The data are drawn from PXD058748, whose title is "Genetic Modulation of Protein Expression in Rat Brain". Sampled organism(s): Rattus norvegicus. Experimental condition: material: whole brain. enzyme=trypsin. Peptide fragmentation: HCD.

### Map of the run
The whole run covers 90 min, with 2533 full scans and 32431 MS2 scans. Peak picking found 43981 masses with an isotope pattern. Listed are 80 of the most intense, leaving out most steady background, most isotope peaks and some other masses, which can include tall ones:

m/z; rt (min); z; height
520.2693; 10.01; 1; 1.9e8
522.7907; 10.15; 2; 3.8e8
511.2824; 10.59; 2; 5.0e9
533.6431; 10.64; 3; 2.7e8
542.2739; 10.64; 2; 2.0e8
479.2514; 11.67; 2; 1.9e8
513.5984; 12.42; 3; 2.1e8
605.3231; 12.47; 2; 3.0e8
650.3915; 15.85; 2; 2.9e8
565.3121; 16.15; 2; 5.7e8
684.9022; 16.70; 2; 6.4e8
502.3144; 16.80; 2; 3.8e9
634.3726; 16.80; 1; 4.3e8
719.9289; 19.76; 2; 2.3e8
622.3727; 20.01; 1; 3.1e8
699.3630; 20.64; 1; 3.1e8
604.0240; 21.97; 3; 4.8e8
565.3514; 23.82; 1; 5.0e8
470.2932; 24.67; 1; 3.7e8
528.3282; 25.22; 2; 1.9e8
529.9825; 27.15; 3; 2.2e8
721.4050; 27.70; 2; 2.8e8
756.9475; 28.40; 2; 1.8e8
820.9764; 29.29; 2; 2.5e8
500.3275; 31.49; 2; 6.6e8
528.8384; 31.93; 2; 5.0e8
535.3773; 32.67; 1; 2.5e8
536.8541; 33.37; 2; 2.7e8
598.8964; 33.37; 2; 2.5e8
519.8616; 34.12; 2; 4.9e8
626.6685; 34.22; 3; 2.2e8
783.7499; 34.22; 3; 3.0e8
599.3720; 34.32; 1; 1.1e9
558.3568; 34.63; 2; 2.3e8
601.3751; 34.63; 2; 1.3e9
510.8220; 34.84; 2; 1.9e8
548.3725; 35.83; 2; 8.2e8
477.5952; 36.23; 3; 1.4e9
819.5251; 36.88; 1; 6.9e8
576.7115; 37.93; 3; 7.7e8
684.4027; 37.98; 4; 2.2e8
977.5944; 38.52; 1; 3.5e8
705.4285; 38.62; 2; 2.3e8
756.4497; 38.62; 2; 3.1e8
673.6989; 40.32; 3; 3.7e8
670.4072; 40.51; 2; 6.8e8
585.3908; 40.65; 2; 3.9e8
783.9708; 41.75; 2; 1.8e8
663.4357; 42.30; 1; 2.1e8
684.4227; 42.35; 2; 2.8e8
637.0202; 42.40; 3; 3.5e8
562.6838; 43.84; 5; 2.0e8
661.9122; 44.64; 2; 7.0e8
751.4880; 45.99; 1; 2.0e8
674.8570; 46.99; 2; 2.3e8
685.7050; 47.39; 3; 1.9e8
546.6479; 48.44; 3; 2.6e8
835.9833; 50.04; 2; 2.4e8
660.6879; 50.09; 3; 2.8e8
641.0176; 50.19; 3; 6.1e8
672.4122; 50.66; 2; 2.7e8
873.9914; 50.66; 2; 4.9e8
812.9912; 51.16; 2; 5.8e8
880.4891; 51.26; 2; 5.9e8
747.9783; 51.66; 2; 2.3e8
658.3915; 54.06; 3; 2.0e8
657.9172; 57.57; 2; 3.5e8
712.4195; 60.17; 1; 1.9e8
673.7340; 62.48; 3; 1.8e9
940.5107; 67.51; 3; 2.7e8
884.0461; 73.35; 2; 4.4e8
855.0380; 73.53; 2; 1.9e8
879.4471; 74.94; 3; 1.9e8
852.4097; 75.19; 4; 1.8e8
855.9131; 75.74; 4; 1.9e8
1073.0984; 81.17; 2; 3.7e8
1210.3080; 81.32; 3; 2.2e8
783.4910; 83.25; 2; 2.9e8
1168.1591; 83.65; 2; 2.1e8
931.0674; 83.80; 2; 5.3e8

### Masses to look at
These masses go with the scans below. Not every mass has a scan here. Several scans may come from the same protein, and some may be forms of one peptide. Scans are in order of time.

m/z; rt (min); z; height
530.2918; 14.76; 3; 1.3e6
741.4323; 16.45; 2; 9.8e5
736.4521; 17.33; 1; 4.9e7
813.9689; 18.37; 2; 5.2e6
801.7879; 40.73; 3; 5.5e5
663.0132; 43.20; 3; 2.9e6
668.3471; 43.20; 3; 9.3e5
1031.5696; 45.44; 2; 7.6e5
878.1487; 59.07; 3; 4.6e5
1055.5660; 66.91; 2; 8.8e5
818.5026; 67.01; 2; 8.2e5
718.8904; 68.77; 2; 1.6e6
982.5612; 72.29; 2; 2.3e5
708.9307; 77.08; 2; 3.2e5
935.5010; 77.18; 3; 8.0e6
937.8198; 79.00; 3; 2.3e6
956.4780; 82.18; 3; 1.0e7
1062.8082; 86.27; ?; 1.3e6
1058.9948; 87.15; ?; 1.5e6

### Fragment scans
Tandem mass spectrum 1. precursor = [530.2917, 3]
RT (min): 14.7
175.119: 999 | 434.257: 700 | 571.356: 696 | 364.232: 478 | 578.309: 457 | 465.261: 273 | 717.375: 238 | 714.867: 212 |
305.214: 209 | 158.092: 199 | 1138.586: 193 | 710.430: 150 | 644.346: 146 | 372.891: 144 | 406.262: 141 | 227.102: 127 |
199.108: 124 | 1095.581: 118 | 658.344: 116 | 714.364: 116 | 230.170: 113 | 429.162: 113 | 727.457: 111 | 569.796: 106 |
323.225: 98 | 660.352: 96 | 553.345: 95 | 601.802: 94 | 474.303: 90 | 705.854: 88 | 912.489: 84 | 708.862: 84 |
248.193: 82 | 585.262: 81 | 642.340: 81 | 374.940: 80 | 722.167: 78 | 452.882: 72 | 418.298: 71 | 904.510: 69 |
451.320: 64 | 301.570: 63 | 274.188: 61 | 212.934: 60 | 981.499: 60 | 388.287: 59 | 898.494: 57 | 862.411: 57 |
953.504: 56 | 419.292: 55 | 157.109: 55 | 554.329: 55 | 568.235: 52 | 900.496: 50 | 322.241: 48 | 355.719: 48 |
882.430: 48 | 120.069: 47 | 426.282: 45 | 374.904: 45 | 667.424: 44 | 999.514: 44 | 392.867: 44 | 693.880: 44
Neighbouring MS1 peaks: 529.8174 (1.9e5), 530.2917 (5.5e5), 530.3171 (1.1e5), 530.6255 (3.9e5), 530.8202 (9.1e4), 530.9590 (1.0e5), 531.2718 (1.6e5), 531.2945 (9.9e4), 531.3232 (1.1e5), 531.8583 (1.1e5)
Ion assignments: 175.119 y1, 274.188 y2, 474.303 y4, 571.356 y5, 727.457 y6, 364.232 y6(2+), 465.261 y8(2+), 578.309 y10(2+), 434.257 b1, 660.352 b3, 862.411 b5, 601.802 b8(2+), 658.344 b9(2+), 157.109 y1-18, 158.092 y1-17, 553.345 y5-18, 554.329 y5-17, 710.430 y6-17, 355.719 y6-17(2+), 912.489 y8-17, 1138.586 y10-17, 569.796 y10-17(2+), 642.340 b3-18, 406.262 a1, 199.108 internal-PE-28, 227.102 internal-PE, 429.162 internal-PESD, 585.262 internal-PESDR, 305.214 whole tag
Best hit: [TMTpro]-EPESDRPSLVR
Confidence: 0.99

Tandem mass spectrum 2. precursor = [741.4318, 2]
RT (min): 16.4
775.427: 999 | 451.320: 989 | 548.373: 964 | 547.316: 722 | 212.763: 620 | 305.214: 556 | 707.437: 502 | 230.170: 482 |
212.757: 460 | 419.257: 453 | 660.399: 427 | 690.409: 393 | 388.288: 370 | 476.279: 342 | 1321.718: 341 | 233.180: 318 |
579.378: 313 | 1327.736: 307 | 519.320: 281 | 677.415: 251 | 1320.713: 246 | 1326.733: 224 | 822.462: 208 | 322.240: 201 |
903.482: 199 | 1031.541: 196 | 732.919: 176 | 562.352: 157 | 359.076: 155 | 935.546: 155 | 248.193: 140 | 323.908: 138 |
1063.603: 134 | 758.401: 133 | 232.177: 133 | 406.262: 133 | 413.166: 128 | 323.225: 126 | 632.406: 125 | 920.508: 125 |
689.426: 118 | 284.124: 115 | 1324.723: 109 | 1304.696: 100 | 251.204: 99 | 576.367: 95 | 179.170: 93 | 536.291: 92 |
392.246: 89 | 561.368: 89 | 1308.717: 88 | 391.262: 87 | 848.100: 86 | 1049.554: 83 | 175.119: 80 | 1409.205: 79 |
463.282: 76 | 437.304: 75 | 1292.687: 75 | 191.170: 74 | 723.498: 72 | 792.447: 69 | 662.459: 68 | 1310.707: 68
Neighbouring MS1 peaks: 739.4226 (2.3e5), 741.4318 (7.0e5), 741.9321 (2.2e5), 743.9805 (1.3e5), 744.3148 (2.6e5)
Ion assignments: 451.320 y1, 579.378 y2, 707.437 y3, 822.462 y4, 935.546 y5, 1063.603 y7, 419.257 b1, 476.279 b2, 547.316 b3, 660.399 b4, 775.427 b5, 903.482 b6, 1031.541 b7, 561.368 y2-18, 562.352 y2-17, 689.426 y3-18, 690.409 y3-17, 758.401 b5-17, 391.262 a1, 519.320 a3, 632.406 a4, 732.919 precursor-17(2+), 305.214 whole tag
Best hit: [TMTpro]-NGALDQQK[TMTpro]
Confidence: 0.99

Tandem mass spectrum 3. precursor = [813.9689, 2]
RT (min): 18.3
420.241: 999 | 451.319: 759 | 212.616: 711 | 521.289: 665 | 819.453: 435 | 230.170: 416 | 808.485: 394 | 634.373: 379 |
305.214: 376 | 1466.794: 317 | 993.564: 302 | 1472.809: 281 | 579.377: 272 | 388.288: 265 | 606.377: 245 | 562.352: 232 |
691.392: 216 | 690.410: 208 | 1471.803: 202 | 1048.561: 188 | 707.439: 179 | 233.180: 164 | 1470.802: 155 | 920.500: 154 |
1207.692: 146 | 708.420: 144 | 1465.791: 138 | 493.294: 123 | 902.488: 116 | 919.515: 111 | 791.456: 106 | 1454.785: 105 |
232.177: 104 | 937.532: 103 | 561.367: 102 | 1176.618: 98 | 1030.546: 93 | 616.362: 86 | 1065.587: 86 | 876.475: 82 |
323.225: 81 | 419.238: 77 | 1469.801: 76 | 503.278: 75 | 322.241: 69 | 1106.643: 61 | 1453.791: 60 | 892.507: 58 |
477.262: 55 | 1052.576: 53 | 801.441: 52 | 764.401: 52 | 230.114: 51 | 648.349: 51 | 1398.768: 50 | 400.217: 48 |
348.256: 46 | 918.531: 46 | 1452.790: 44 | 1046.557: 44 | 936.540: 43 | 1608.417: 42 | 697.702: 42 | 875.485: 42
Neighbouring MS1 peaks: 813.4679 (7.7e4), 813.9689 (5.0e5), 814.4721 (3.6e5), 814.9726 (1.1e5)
Ion assignments: 451.319 y1, 579.377 y2, 707.439 y3, 808.485 y4, 936.540 y5, 993.564 y6, 1106.643 y7, 1207.692 y8, 420.241 b1, 521.289 b2, 634.373 b3, 691.392 b4, 819.453 b5, 920.500 b6, 1048.561 b7, 1176.618 b8, 561.367 y2-18, 562.352 y2-17, 690.410 y3-17, 791.456 y4-17, 918.531 y5-18, 919.515 y5-17, 503.278 b2-18, 616.362 b3-18, 801.441 b5-18, 902.488 b6-18, 1030.546 b7-18, 493.294 a2, 606.377 a3, 892.507 a6, 230.114 internal-QT, 400.217 internal-TLGQ, 305.214 whole tag
Best hit: [TMTpro]-DTLGQTQQK[TMTpro]
Confidence: 0.99

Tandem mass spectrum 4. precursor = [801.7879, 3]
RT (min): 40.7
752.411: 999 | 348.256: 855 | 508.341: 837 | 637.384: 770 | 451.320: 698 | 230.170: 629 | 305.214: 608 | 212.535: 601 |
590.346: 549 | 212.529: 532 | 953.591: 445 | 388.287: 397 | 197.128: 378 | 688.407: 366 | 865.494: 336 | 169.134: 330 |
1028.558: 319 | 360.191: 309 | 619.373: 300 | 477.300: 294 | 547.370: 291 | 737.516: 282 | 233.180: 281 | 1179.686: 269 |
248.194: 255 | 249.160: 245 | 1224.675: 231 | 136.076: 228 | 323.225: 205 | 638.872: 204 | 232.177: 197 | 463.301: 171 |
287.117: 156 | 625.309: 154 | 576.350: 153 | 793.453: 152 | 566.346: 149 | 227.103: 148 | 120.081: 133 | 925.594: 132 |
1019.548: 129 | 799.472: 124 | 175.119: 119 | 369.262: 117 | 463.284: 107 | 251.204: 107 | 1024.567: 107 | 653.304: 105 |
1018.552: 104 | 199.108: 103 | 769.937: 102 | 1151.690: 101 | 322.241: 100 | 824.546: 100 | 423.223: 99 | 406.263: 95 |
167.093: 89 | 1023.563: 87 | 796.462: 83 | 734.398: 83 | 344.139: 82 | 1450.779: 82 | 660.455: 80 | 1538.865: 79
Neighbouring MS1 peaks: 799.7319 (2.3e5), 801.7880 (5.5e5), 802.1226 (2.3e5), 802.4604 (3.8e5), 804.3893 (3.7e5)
Ion assignments: 451.320 y1, 508.341 y2, 637.384 y3, 752.411 y4, 865.494 y5, 1028.558 y6, 1224.675 y8, 1450.779 y10, 737.516 b1, 369.262 b1(2+), 824.546 b2, 953.591 b3, 477.300 b3(2+), 1179.686 b5, 590.346 b5(2+), 638.872 b6(2+), 688.407 b7(2+), 1538.865 b8, 769.937 b8(2+), 619.373 y3-18, 734.398 y4-18, 925.594 a3, 1151.690 a5, 169.134 internal-PV-28, 197.128 internal-PV, 199.108 internal-EP-28, 227.103 internal-EP, 360.191 internal-PVY, 423.223 internal-PEPV, 136.076 Imm-Y, 305.214 whole tag
Best hit: [TMTpro]-K[TMTpro]SEPEPVYIDEGK[TMTpro]
Confidence: 0.99

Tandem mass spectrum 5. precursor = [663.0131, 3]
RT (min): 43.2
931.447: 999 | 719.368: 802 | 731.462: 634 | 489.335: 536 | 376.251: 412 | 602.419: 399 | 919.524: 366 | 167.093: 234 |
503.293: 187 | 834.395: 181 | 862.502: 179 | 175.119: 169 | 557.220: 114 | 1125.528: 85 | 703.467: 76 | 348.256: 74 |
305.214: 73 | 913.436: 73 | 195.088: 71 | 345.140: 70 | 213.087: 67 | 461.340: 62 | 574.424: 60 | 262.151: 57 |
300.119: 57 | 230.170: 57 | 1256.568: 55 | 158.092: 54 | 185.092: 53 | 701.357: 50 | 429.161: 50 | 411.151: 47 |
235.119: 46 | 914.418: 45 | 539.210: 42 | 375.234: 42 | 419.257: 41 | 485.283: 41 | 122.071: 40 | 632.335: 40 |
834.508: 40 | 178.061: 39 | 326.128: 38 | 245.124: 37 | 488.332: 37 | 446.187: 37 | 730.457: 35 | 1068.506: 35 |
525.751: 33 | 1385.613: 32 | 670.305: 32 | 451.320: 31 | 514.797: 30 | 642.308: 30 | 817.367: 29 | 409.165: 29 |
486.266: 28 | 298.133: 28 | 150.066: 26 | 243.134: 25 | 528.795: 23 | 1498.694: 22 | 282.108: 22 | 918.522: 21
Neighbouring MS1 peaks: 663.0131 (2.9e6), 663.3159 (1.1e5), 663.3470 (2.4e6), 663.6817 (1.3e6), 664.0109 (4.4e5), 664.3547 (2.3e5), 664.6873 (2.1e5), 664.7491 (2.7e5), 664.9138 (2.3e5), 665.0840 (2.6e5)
Ion assignments: 175.119 y1, 262.151 y2, 375.234 y3, 503.293 y4, 632.335 y5, 719.368 y6, 834.395 y7, 931.447 y8, 1068.506 y9, 1125.528 y10, 1256.568 y11, 1385.613 y12, 1498.694 y13, 376.251 b1, 489.335 b2, 602.419 b3, 731.462 b4, 862.502 b5, 919.524 b6, 528.795 b7(2+), 158.092 y1-17, 245.124 y2-17, 485.283 y4-18, 486.266 y4-17, 701.357 y6-18, 817.367 y7-17, 913.436 y8-18, 914.418 y8-17, 525.751 y9-18(2+), 348.256 a1, 461.340 a2, 574.424 a3, 703.467 a4, 834.508 a5, 167.093 internal-GH-28, 185.092 internal-PD-28, 195.088 internal-GH, 213.087 internal-PD, 235.119 internal-HP, 243.134 internal-LE, 282.108 internal-PDS-18, 300.119 internal-PDS, 326.128 internal-MGH, 345.140 internal-SEQ, 429.161 internal-PDSE, 557.220 internal-PDSEQ, 670.305 internal-PDSEQI, 305.214 whole tag
Best hit: [TMTpro]-ALLEMGHPDSEQISR
Confidence: 0.99

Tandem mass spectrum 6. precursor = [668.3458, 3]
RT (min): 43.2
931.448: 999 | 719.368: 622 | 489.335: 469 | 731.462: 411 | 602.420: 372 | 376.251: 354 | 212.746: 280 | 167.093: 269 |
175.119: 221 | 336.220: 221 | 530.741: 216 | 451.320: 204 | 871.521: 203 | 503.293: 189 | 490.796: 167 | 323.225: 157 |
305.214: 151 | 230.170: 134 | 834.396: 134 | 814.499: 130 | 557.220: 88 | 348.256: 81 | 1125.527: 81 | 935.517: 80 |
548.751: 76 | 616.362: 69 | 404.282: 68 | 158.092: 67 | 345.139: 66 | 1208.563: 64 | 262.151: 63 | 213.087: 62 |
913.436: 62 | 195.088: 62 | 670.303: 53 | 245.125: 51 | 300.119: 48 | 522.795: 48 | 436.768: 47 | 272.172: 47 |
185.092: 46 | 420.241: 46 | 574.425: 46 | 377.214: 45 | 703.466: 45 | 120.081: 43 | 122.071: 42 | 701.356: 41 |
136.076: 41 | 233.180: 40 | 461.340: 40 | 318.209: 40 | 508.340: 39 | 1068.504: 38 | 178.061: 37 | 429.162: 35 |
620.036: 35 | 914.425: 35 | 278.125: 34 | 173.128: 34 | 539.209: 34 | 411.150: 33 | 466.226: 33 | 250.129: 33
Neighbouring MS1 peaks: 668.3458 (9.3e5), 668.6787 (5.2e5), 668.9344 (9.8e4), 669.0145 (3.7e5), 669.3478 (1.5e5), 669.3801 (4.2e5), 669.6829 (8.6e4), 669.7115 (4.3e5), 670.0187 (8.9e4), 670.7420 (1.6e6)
Relative to scan 5, the neutral mass is about 16.00 Da heavier. Shared peaks include that scan's y1, y2, y4, y6, y7, y8, y9 and y10. Shifted by that mass: scan 5's b6 to 935.517.
Ion assignments: 175.119 y1, 262.151 y2, 503.293 y4, 719.368 y6, 834.396 y7, 931.448 y8, 466.226 y8(2+), 1068.504 y9, 1125.527 y10, 376.251 b1, 489.335 b2, 602.420 b3, 731.462 b4, 935.517 b6, 158.092 y1-17, 245.125 y2-17, 701.356 y6-18, 913.436 y8-18, 914.425 y8-17, 1208.563 y11-64, 814.499 b5-64, 871.521 b6-64, 348.256 a1, 461.340 a2, 574.425 a3, 703.466 a4, 167.093 internal-GH-28, 185.092 internal-PD-28, 195.088 internal-GH, 213.087 internal-PD, 300.119 internal-PDS, 345.139 internal-SEQ, 429.162 internal-PDSE, 557.220 internal-PDSEQ, 670.303 internal-PDSEQI, 305.214 whole tag
Best hit: [TMTpro]-ALLEM[Oxidation]GHPDSEQISR
Confidence: 0.99

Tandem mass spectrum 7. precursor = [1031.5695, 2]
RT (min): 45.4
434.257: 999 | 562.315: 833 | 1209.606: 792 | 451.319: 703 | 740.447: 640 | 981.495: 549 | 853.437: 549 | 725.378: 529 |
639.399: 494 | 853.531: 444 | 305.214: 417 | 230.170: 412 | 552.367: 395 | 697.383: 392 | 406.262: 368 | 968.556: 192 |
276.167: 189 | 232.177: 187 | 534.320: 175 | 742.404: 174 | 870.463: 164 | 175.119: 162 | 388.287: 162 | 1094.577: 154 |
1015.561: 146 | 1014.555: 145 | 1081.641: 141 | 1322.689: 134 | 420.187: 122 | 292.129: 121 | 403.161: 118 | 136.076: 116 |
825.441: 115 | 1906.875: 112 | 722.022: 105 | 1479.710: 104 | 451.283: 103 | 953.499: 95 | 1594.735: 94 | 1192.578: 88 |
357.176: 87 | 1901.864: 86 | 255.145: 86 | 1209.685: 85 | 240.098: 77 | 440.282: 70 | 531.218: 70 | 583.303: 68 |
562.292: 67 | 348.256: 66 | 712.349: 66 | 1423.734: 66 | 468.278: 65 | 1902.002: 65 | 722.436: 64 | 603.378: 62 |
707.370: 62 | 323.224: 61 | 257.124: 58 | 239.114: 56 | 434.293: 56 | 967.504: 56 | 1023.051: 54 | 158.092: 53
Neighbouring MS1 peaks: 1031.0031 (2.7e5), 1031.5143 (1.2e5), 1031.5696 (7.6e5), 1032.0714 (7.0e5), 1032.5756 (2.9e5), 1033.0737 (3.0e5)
Ion assignments: 451.319 y1, 552.367 y2, 639.399 y3, 740.447 y4, 853.531 y5, 968.556 y6, 1081.641 y7, 434.257 b1, 562.315 b2, 725.378 b3, 853.437 b4, 981.495 b5, 1094.577 b6, 1209.606 b7, 1322.689 b8, 1423.734 b9, 434.293 y1-17, 722.436 y4-18, 742.404 y10-17(2+), 707.370 b3-18, 1192.578 b7-17, 406.262 a1, 534.320 a2, 697.383 a3, 825.441 a4, 953.499 a5, 1023.051 precursor-17(2+), 257.124 internal-QQ, 292.129 internal-QY, 357.176 internal-QLD, 420.187 internal-QYQ, 136.076 Imm-Y, 305.214 whole tag
Best hit: [TMTpro]-EQYQQLDITSTK[TMTpro]
Confidence: 0.99

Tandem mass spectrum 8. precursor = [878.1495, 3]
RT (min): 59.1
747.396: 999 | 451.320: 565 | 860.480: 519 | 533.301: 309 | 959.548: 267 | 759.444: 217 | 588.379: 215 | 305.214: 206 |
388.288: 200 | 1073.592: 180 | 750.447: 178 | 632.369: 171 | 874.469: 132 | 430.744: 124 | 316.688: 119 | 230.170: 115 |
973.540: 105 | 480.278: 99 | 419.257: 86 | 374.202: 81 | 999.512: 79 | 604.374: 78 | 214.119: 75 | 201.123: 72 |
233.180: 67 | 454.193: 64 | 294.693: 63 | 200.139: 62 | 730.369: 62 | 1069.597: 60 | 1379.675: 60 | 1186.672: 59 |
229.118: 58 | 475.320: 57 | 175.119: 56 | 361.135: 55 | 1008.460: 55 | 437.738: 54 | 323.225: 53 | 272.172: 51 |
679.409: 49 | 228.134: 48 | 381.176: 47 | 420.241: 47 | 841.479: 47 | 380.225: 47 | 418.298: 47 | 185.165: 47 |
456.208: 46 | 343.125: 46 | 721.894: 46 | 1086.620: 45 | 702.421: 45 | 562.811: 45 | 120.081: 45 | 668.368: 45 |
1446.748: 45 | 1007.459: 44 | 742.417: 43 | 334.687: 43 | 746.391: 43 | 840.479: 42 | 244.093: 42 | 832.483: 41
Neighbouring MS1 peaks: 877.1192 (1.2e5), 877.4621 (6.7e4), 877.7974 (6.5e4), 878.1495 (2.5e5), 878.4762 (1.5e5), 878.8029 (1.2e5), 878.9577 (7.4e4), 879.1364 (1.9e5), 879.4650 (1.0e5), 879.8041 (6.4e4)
Ion assignments: 451.320 y1, 588.379 y2, 294.693 y2(2+), 702.421 y3, 759.444 y4, 380.225 y4(2+), 874.469 y5, 437.738 y5(2+), 973.540 y6, 1086.620 y7, 1446.748 y11, 419.257 b1, 533.301 b2, 632.369 b3, 747.396 b4, 860.480 b5, 959.548 b6, 1073.592 b7, 1186.672 b8, 742.417 y4-17, 1069.597 y7-17, 730.369 b4-17, 604.374 a3, 832.483 a5, 200.139 internal-NI-28, 201.123 internal-DL-28, 214.119 internal-NV, 228.134 internal-NI, 229.118 internal-DL, 361.135 internal-GSTD, 305.214 whole tag
Best hit: [TMTpro]-NNVDLVNIGSTDIVDGNHK[TMTpro]
Confidence: 0.90

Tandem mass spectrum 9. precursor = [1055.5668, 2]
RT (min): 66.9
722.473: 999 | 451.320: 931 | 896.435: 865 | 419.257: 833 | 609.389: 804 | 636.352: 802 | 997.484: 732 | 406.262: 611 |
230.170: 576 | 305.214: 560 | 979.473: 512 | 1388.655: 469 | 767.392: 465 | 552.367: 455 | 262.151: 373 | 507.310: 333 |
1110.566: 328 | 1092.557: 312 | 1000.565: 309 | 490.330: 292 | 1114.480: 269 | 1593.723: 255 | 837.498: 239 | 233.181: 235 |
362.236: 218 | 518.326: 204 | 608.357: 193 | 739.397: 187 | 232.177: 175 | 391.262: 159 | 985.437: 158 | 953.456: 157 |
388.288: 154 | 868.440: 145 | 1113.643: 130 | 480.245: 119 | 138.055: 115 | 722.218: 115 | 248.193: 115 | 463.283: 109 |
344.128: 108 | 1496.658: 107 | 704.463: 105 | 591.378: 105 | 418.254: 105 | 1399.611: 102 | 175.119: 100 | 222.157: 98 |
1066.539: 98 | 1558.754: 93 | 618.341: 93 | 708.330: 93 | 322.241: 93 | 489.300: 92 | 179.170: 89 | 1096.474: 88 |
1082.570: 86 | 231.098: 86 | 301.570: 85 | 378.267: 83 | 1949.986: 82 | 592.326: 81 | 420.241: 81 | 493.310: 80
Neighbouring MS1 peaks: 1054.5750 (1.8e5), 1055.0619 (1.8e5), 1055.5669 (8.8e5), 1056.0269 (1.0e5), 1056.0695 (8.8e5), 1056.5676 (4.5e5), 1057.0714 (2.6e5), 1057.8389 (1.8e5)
Ion assignments: 451.320 y1, 552.367 y2, 609.389 y3, 722.473 y4, 837.498 y5, 1000.565 y6, 1113.643 y7, 406.262 b1, 507.310 b2, 636.352 b3, 767.392 b4, 896.435 b5, 997.484 b6, 1110.566 b7, 1388.655 b9, 1558.754 b11, 591.378 y3-18, 704.463 y4-18, 489.300 b2-18, 618.341 b3-18, 979.473 b6-18, 1092.557 b7-18, 378.267 a1, 608.357 a3, 739.397 a4, 868.440 a5, 1082.570 a7, 231.098 internal-TE, 305.214 whole tag
Best hit: [TMTpro]-TTEMETIYDLGTK[TMTpro]
Confidence: 0.99

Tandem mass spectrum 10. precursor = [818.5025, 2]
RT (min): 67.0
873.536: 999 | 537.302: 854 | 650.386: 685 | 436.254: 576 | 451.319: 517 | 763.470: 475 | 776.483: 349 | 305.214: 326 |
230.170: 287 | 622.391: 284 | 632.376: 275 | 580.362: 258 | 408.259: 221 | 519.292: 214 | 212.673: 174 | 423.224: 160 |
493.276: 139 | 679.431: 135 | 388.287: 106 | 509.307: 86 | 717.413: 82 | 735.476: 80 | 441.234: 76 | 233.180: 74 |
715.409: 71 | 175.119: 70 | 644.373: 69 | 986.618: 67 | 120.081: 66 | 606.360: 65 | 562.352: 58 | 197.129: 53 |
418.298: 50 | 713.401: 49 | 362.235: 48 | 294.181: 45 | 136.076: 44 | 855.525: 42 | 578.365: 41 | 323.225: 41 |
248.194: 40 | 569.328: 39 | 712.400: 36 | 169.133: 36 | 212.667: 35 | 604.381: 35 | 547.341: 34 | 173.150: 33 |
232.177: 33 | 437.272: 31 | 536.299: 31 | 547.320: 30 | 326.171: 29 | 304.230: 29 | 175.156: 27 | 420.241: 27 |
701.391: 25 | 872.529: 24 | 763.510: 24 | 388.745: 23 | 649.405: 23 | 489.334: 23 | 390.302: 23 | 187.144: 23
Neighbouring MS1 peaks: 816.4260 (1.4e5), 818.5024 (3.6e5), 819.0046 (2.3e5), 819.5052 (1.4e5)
Ion assignments: 451.319 y1, 580.362 y2, 679.431 y3, 776.483 y4, 388.745 y4(2+), 873.536 y5, 437.272 y5(2+), 986.618 y6, 436.254 b1, 537.302 b2, 650.386 b3, 763.470 b4, 562.352 y2-18, 855.525 y5-18, 519.292 b2-18, 632.376 b3-18, 408.259 a1, 509.307 a2, 622.391 a3, 735.476 a4, 169.133 internal-PV-28, 197.129 internal-PV, 294.181 internal-PPV, 326.171 internal-PVE, 423.224 internal-PPVE, 305.214 whole tag
Best hit: [TMTpro]-MTILPPVEK[TMTpro]
Confidence: 0.99

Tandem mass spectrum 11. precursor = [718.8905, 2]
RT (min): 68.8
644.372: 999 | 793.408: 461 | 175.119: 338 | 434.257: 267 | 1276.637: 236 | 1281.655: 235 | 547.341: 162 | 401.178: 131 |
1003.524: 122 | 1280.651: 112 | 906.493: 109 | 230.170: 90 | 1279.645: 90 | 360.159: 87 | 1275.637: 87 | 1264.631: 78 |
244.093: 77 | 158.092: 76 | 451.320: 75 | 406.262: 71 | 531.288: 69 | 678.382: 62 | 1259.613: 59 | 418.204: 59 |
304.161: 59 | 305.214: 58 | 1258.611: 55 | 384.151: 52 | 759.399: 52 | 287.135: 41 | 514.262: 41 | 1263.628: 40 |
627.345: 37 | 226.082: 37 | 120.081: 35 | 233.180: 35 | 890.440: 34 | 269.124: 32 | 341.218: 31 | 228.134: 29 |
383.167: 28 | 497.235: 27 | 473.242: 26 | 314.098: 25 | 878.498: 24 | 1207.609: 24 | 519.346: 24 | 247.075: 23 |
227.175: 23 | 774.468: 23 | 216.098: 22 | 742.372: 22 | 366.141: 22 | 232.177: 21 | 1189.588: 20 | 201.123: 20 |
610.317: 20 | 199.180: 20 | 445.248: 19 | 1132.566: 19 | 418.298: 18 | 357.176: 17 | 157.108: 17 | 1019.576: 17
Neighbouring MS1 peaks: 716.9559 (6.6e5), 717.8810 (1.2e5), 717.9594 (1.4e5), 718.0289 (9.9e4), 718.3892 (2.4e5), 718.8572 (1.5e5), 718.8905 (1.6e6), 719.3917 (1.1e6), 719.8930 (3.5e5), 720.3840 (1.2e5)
Ion assignments: 175.119 y1, 304.161 y2, 418.204 y3, 531.288 y4, 644.372 y5, 759.399 y6, 890.440 y7, 1003.524 y8, 434.257 b1, 547.341 b2, 678.382 b3, 793.408 b4, 906.493 b5, 1019.576 b6, 157.108 y1-18, 158.092 y1-17, 287.135 y2-17, 401.178 y3-17, 514.262 y4-17, 627.345 y5-17, 742.372 y6-17, 406.262 a1, 519.346 a2, 878.498 a5, 199.180 internal-IL-28, 216.098 internal-NE-28, 226.082 internal-NE-18, 227.175 internal-IL, 228.134 internal-LN, 244.093 internal-NE, 247.075 internal-MD, 341.218 internal-ILN, 357.176 internal-LNE, 360.159 internal-IMD, 473.242 internal-IMDI, 305.214 whole tag
Best hit: [TMTpro]-EIMDILNER
Confidence: 0.99

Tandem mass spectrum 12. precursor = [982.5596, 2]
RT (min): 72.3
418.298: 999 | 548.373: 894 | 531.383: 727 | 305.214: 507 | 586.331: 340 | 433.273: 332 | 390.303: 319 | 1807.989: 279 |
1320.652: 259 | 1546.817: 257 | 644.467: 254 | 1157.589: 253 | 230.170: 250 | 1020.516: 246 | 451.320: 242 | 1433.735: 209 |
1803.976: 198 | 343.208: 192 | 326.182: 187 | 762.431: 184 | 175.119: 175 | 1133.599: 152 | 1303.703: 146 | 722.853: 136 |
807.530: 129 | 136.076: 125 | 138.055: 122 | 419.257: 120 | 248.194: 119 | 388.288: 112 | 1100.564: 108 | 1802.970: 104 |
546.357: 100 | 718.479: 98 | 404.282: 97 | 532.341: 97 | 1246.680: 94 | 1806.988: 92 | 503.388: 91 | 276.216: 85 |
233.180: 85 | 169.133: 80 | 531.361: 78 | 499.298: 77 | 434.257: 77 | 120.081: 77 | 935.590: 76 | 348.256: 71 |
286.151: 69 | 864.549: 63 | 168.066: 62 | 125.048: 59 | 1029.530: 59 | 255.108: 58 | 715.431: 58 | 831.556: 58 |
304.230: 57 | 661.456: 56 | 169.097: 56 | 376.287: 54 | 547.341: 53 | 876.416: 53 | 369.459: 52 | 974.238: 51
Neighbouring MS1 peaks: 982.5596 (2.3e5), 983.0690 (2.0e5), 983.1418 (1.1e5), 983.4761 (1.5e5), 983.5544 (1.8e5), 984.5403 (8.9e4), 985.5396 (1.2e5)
Ion assignments: 175.119 y1, 343.208 y3, 499.298 y5, 586.331 y6, 1029.530 y10, 1100.564 y11, 1157.589 y12, 1320.652 y13, 1433.735 y14, 1546.817 y15, 418.298 b1, 531.383 b2, 644.467 b3, 807.530 b4, 864.549 b5, 935.590 b6, 326.182 y3-17, 390.303 a1, 503.388 a2, 169.097 internal-PA, 136.076 Imm-Y, 305.214 whole tag
Best hit: [TMTpro]-LLIYGASNLESGVPAR
Confidence: 0.99

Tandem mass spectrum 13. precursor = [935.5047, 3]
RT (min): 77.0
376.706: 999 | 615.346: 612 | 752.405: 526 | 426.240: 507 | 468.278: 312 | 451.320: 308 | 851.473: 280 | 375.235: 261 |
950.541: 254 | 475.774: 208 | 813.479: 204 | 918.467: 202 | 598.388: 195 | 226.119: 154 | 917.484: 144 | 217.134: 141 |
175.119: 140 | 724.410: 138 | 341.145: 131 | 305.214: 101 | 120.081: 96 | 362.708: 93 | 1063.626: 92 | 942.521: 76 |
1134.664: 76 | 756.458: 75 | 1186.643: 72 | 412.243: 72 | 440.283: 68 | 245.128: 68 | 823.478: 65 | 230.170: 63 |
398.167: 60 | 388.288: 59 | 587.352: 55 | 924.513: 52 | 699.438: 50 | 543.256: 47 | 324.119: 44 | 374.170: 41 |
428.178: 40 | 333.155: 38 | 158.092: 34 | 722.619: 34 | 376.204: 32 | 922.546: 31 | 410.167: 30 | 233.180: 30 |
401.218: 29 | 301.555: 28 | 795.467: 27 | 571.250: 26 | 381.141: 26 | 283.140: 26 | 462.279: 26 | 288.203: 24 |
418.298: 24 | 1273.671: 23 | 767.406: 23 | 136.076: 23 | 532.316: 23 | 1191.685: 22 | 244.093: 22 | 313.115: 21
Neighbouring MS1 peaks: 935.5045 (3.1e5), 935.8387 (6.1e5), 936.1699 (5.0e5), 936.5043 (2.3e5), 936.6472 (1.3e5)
Ion assignments: 451.320 y1, 598.388 y2, 699.438 y3, 756.458 y4, 813.479 y5, 942.521 y6, 1186.643 y8, 1273.671 y9, 468.278 b1, 615.346 b2, 752.405 b3, 376.706 b3(2+), 851.473 b4, 426.240 b4(2+), 950.541 b5, 475.774 b5(2+), 1063.626 b6, 532.316 b6(2+), 1134.664 b7, 1191.685 b8, 795.467 y5-18, 924.513 y6-18, 440.283 a1, 587.352 a2, 724.410 a3, 823.478 a4, 922.546 a5, 217.134 internal-PF-28, 226.119 internal-PQ, 244.093 internal-QD, 245.128 internal-PF, 283.140 internal-GPQ, 341.145 internal-PQD, 374.170 internal-PFE, 398.167 internal-GPQD, 428.178 internal-PQDS, 120.081 Imm-F, 136.076 Imm-Y, 305.214 whole tag
Best hit: [TMTpro]-YFHVVIAGPQDSPFEGGTFK[TMTpro]
Confidence: 0.99

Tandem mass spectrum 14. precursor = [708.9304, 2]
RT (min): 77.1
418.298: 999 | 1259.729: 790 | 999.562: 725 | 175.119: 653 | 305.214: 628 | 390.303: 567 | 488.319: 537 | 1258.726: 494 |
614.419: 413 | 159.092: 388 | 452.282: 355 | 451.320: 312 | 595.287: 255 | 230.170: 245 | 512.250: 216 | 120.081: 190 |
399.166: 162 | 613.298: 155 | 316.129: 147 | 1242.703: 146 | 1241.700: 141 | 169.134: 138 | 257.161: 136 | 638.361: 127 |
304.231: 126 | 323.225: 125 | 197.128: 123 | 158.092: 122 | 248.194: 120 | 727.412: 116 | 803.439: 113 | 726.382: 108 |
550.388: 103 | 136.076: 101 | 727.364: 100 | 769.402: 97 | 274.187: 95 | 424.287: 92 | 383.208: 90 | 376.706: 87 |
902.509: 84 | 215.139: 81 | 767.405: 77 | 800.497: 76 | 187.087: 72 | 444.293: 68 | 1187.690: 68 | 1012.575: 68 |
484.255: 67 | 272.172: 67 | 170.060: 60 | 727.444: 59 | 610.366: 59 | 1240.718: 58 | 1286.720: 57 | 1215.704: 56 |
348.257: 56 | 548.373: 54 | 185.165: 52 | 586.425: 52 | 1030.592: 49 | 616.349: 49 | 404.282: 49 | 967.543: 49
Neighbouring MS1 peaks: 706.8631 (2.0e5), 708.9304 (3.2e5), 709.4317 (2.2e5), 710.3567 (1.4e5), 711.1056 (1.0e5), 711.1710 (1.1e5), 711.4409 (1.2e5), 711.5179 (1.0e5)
Ion assignments: 175.119 y1, 274.187 y2, 488.319 y4, 803.439 y6, 902.509 y7, 999.562 y8, 418.298 b1, 614.419 b3, 800.497 b4, 1030.592 b6, 158.092 y1-17, 257.161 y2-17, 1012.575 b6-18, 390.303 a1, 586.425 a3, 169.134 internal-PV-28, 197.128 internal-PV, 215.139 internal-TI, 316.129 internal-WE, 383.208 internal-PVW, 512.250 internal-PVWE, 613.298 internal-PVWET, 726.382 internal-PVWETI, 159.092 Imm-W, 305.214 whole tag
Best hit: [TMTpro]-LPVWETIVR
Confidence: 0.99

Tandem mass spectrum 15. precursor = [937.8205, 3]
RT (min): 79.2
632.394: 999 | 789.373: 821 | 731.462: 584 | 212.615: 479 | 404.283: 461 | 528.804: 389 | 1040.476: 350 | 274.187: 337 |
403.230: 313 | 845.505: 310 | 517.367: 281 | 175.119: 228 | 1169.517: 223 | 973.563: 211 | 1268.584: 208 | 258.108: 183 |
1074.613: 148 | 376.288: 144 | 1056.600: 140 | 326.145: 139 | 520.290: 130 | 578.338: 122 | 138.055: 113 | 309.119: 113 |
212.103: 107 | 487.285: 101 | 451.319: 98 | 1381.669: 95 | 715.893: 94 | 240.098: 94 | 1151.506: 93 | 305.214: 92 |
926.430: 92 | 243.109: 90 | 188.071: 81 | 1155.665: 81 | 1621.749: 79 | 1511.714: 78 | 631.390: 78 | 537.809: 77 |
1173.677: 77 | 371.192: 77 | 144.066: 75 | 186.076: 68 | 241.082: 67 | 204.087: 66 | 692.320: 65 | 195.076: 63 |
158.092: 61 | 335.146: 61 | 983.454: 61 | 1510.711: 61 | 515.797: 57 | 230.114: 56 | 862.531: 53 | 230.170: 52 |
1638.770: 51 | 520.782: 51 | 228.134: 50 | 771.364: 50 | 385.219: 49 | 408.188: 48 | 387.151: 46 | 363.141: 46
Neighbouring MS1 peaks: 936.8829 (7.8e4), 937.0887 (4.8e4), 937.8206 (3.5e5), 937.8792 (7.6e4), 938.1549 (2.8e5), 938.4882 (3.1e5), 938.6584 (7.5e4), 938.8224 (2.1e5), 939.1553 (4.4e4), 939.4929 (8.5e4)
Ion assignments: 175.119 y1, 274.187 y2, 403.230 y3, 692.320 y6, 789.373 y7, 926.430 y8, 983.454 y9, 1040.476 y10, 1169.517 y11, 1268.584 y12, 1381.669 y13, 1510.711 y14, 1638.770 y15, 404.283 b1, 517.367 b2, 632.394 b3, 731.462 b4, 845.505 b5, 973.563 b6, 1074.613 b7, 1173.677 b8, 158.092 y1-17, 385.219 y3-18, 771.364 y7-18, 1151.506 y11-18, 1621.749 y15-17, 1056.600 b7-18, 1155.665 b8-18, 376.288 a1, 212.103 internal-QT-18, 228.134 internal-VQ, 230.114 internal-QT, 240.098 internal-QE-18, 243.109 internal-NQ, 258.108 internal-QE, 371.192 internal-QEL, 387.151 internal-PSSD, 305.214 whole tag, 1511.714 y14 isotope
Best hit: [TMTpro]-VLDVNQTVQELVEGGHPSSDEVR
Confidence: 0.99

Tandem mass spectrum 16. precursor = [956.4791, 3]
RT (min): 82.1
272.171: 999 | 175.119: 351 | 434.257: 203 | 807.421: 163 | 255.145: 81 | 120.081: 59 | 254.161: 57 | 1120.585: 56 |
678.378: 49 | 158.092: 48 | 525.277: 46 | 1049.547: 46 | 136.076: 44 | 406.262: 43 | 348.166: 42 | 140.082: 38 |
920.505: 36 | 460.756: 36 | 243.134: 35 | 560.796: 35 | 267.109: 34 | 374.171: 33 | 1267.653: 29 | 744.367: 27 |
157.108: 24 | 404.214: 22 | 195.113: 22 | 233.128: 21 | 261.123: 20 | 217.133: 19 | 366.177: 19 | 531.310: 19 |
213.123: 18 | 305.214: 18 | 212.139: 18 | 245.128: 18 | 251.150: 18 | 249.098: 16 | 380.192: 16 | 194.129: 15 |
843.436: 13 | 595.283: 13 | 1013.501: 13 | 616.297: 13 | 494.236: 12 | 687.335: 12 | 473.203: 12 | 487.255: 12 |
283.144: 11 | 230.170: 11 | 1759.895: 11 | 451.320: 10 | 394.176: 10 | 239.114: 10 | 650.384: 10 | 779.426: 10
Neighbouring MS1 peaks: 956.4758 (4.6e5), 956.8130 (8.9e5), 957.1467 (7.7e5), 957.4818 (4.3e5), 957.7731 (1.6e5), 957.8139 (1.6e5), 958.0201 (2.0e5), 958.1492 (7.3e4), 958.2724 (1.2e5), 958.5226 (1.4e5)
Ion assignments: 175.119 y1, 272.171 y2, 744.367 y6, 843.436 y7, 434.257 b1, 531.310 b2, 678.378 b3, 807.421 b4, 920.505 b5, 1049.547 b6, 1120.585 b7, 1267.653 b8, 157.108 y1-18, 158.092 y1-17, 254.161 y2-18, 255.145 y2-17, 406.262 a1, 650.384 a3, 779.426 a4, 217.133 internal-PF-28, 233.128 internal-PY-28, 239.114 internal-HE-28, 243.134 internal-EL, 245.128 internal-PF, 249.098 internal-HE-18, 251.150 internal-LH, 261.123 internal-PY, 267.109 internal-HE, 348.166 internal-HEV-18, 366.177 internal-HEV, 374.171 internal-PFE, 380.192 internal-LHE, 473.203 internal-PYPD, 487.255 internal-PFEL, 494.236 internal-NLHE, 616.297 internal-PFELE, 687.335 internal-PFELEA, 120.081 Imm-F, 136.076 Imm-Y, 305.214 whole tag
Best hit: [TMTpro]-EPFELEAFYTNLHEVPYPDPR
Confidence: 0.99

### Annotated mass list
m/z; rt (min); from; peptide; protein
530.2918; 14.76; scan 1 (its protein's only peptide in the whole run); [TMTpro]-EPESDRPSLVR; Eif4enif1 (rests on one peptide)
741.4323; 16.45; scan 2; [TMTpro]-NGALDQQK[TMTpro]; Tpr
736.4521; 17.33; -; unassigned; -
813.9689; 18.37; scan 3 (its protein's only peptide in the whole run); [TMTpro]-DTLGQTQQK[TMTpro]; Calcoco1 (rests on one peptide)
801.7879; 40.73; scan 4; [TMTpro]-K[TMTpro]SEPEPVYIDEGK[TMTpro]; Stam2
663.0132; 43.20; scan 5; [TMTpro]-ALLEMGHPDSEQISR; Sptbn4
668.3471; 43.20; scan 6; [TMTpro]-ALLEM[Oxidation]GHPDSEQISR; Sptbn4
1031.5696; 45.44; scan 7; [TMTpro]-EQYQQLDITSTK[TMTpro]; Ccdc88a
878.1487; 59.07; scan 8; [TMTpro]-NNVDLVNIGSTDIVDGNHK[TMTpro]; Dmd
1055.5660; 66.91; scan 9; [TMTpro]-TTEMETIYDLGTK[TMTpro]; Ruvbl2
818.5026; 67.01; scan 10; [TMTpro]-MTILPPVEK[TMTpro]; Gpt2
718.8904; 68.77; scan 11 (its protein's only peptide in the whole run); [TMTpro]-EIMDILNER; Washc4 (rests on one peptide)
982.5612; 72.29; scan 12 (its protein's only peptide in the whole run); [TMTpro]-LLIYGASNLESGVPAR; Ig-like domain-containing protein (A0ABK0L0G0) (rests on one peptide)
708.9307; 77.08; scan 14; [TMTpro]-LPVWETIVR; Aip
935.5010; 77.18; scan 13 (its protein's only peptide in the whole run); [TMTpro]-YFHVVIAGPQDSPFEGGTFK[TMTpro]; Ube2n (rests on one peptide)
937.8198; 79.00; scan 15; [TMTpro]-VLDVNQTVQELVEGGHPSSDEVR; Sptbn4
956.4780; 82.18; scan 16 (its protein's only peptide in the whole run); [TMTpro]-EPFELEAFYTNLHEVPYPDPR; Hspa4l (rests on one peptide)
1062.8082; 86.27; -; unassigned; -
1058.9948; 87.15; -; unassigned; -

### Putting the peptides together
- Scans 5, 6 and 15: 2 peptides of Spectrin, beta, non-erythrocytic 4 (Sptbn4, A0A0G2K677). These scans cover residues 981-1003 and 1730-1744 of its 2609 residues.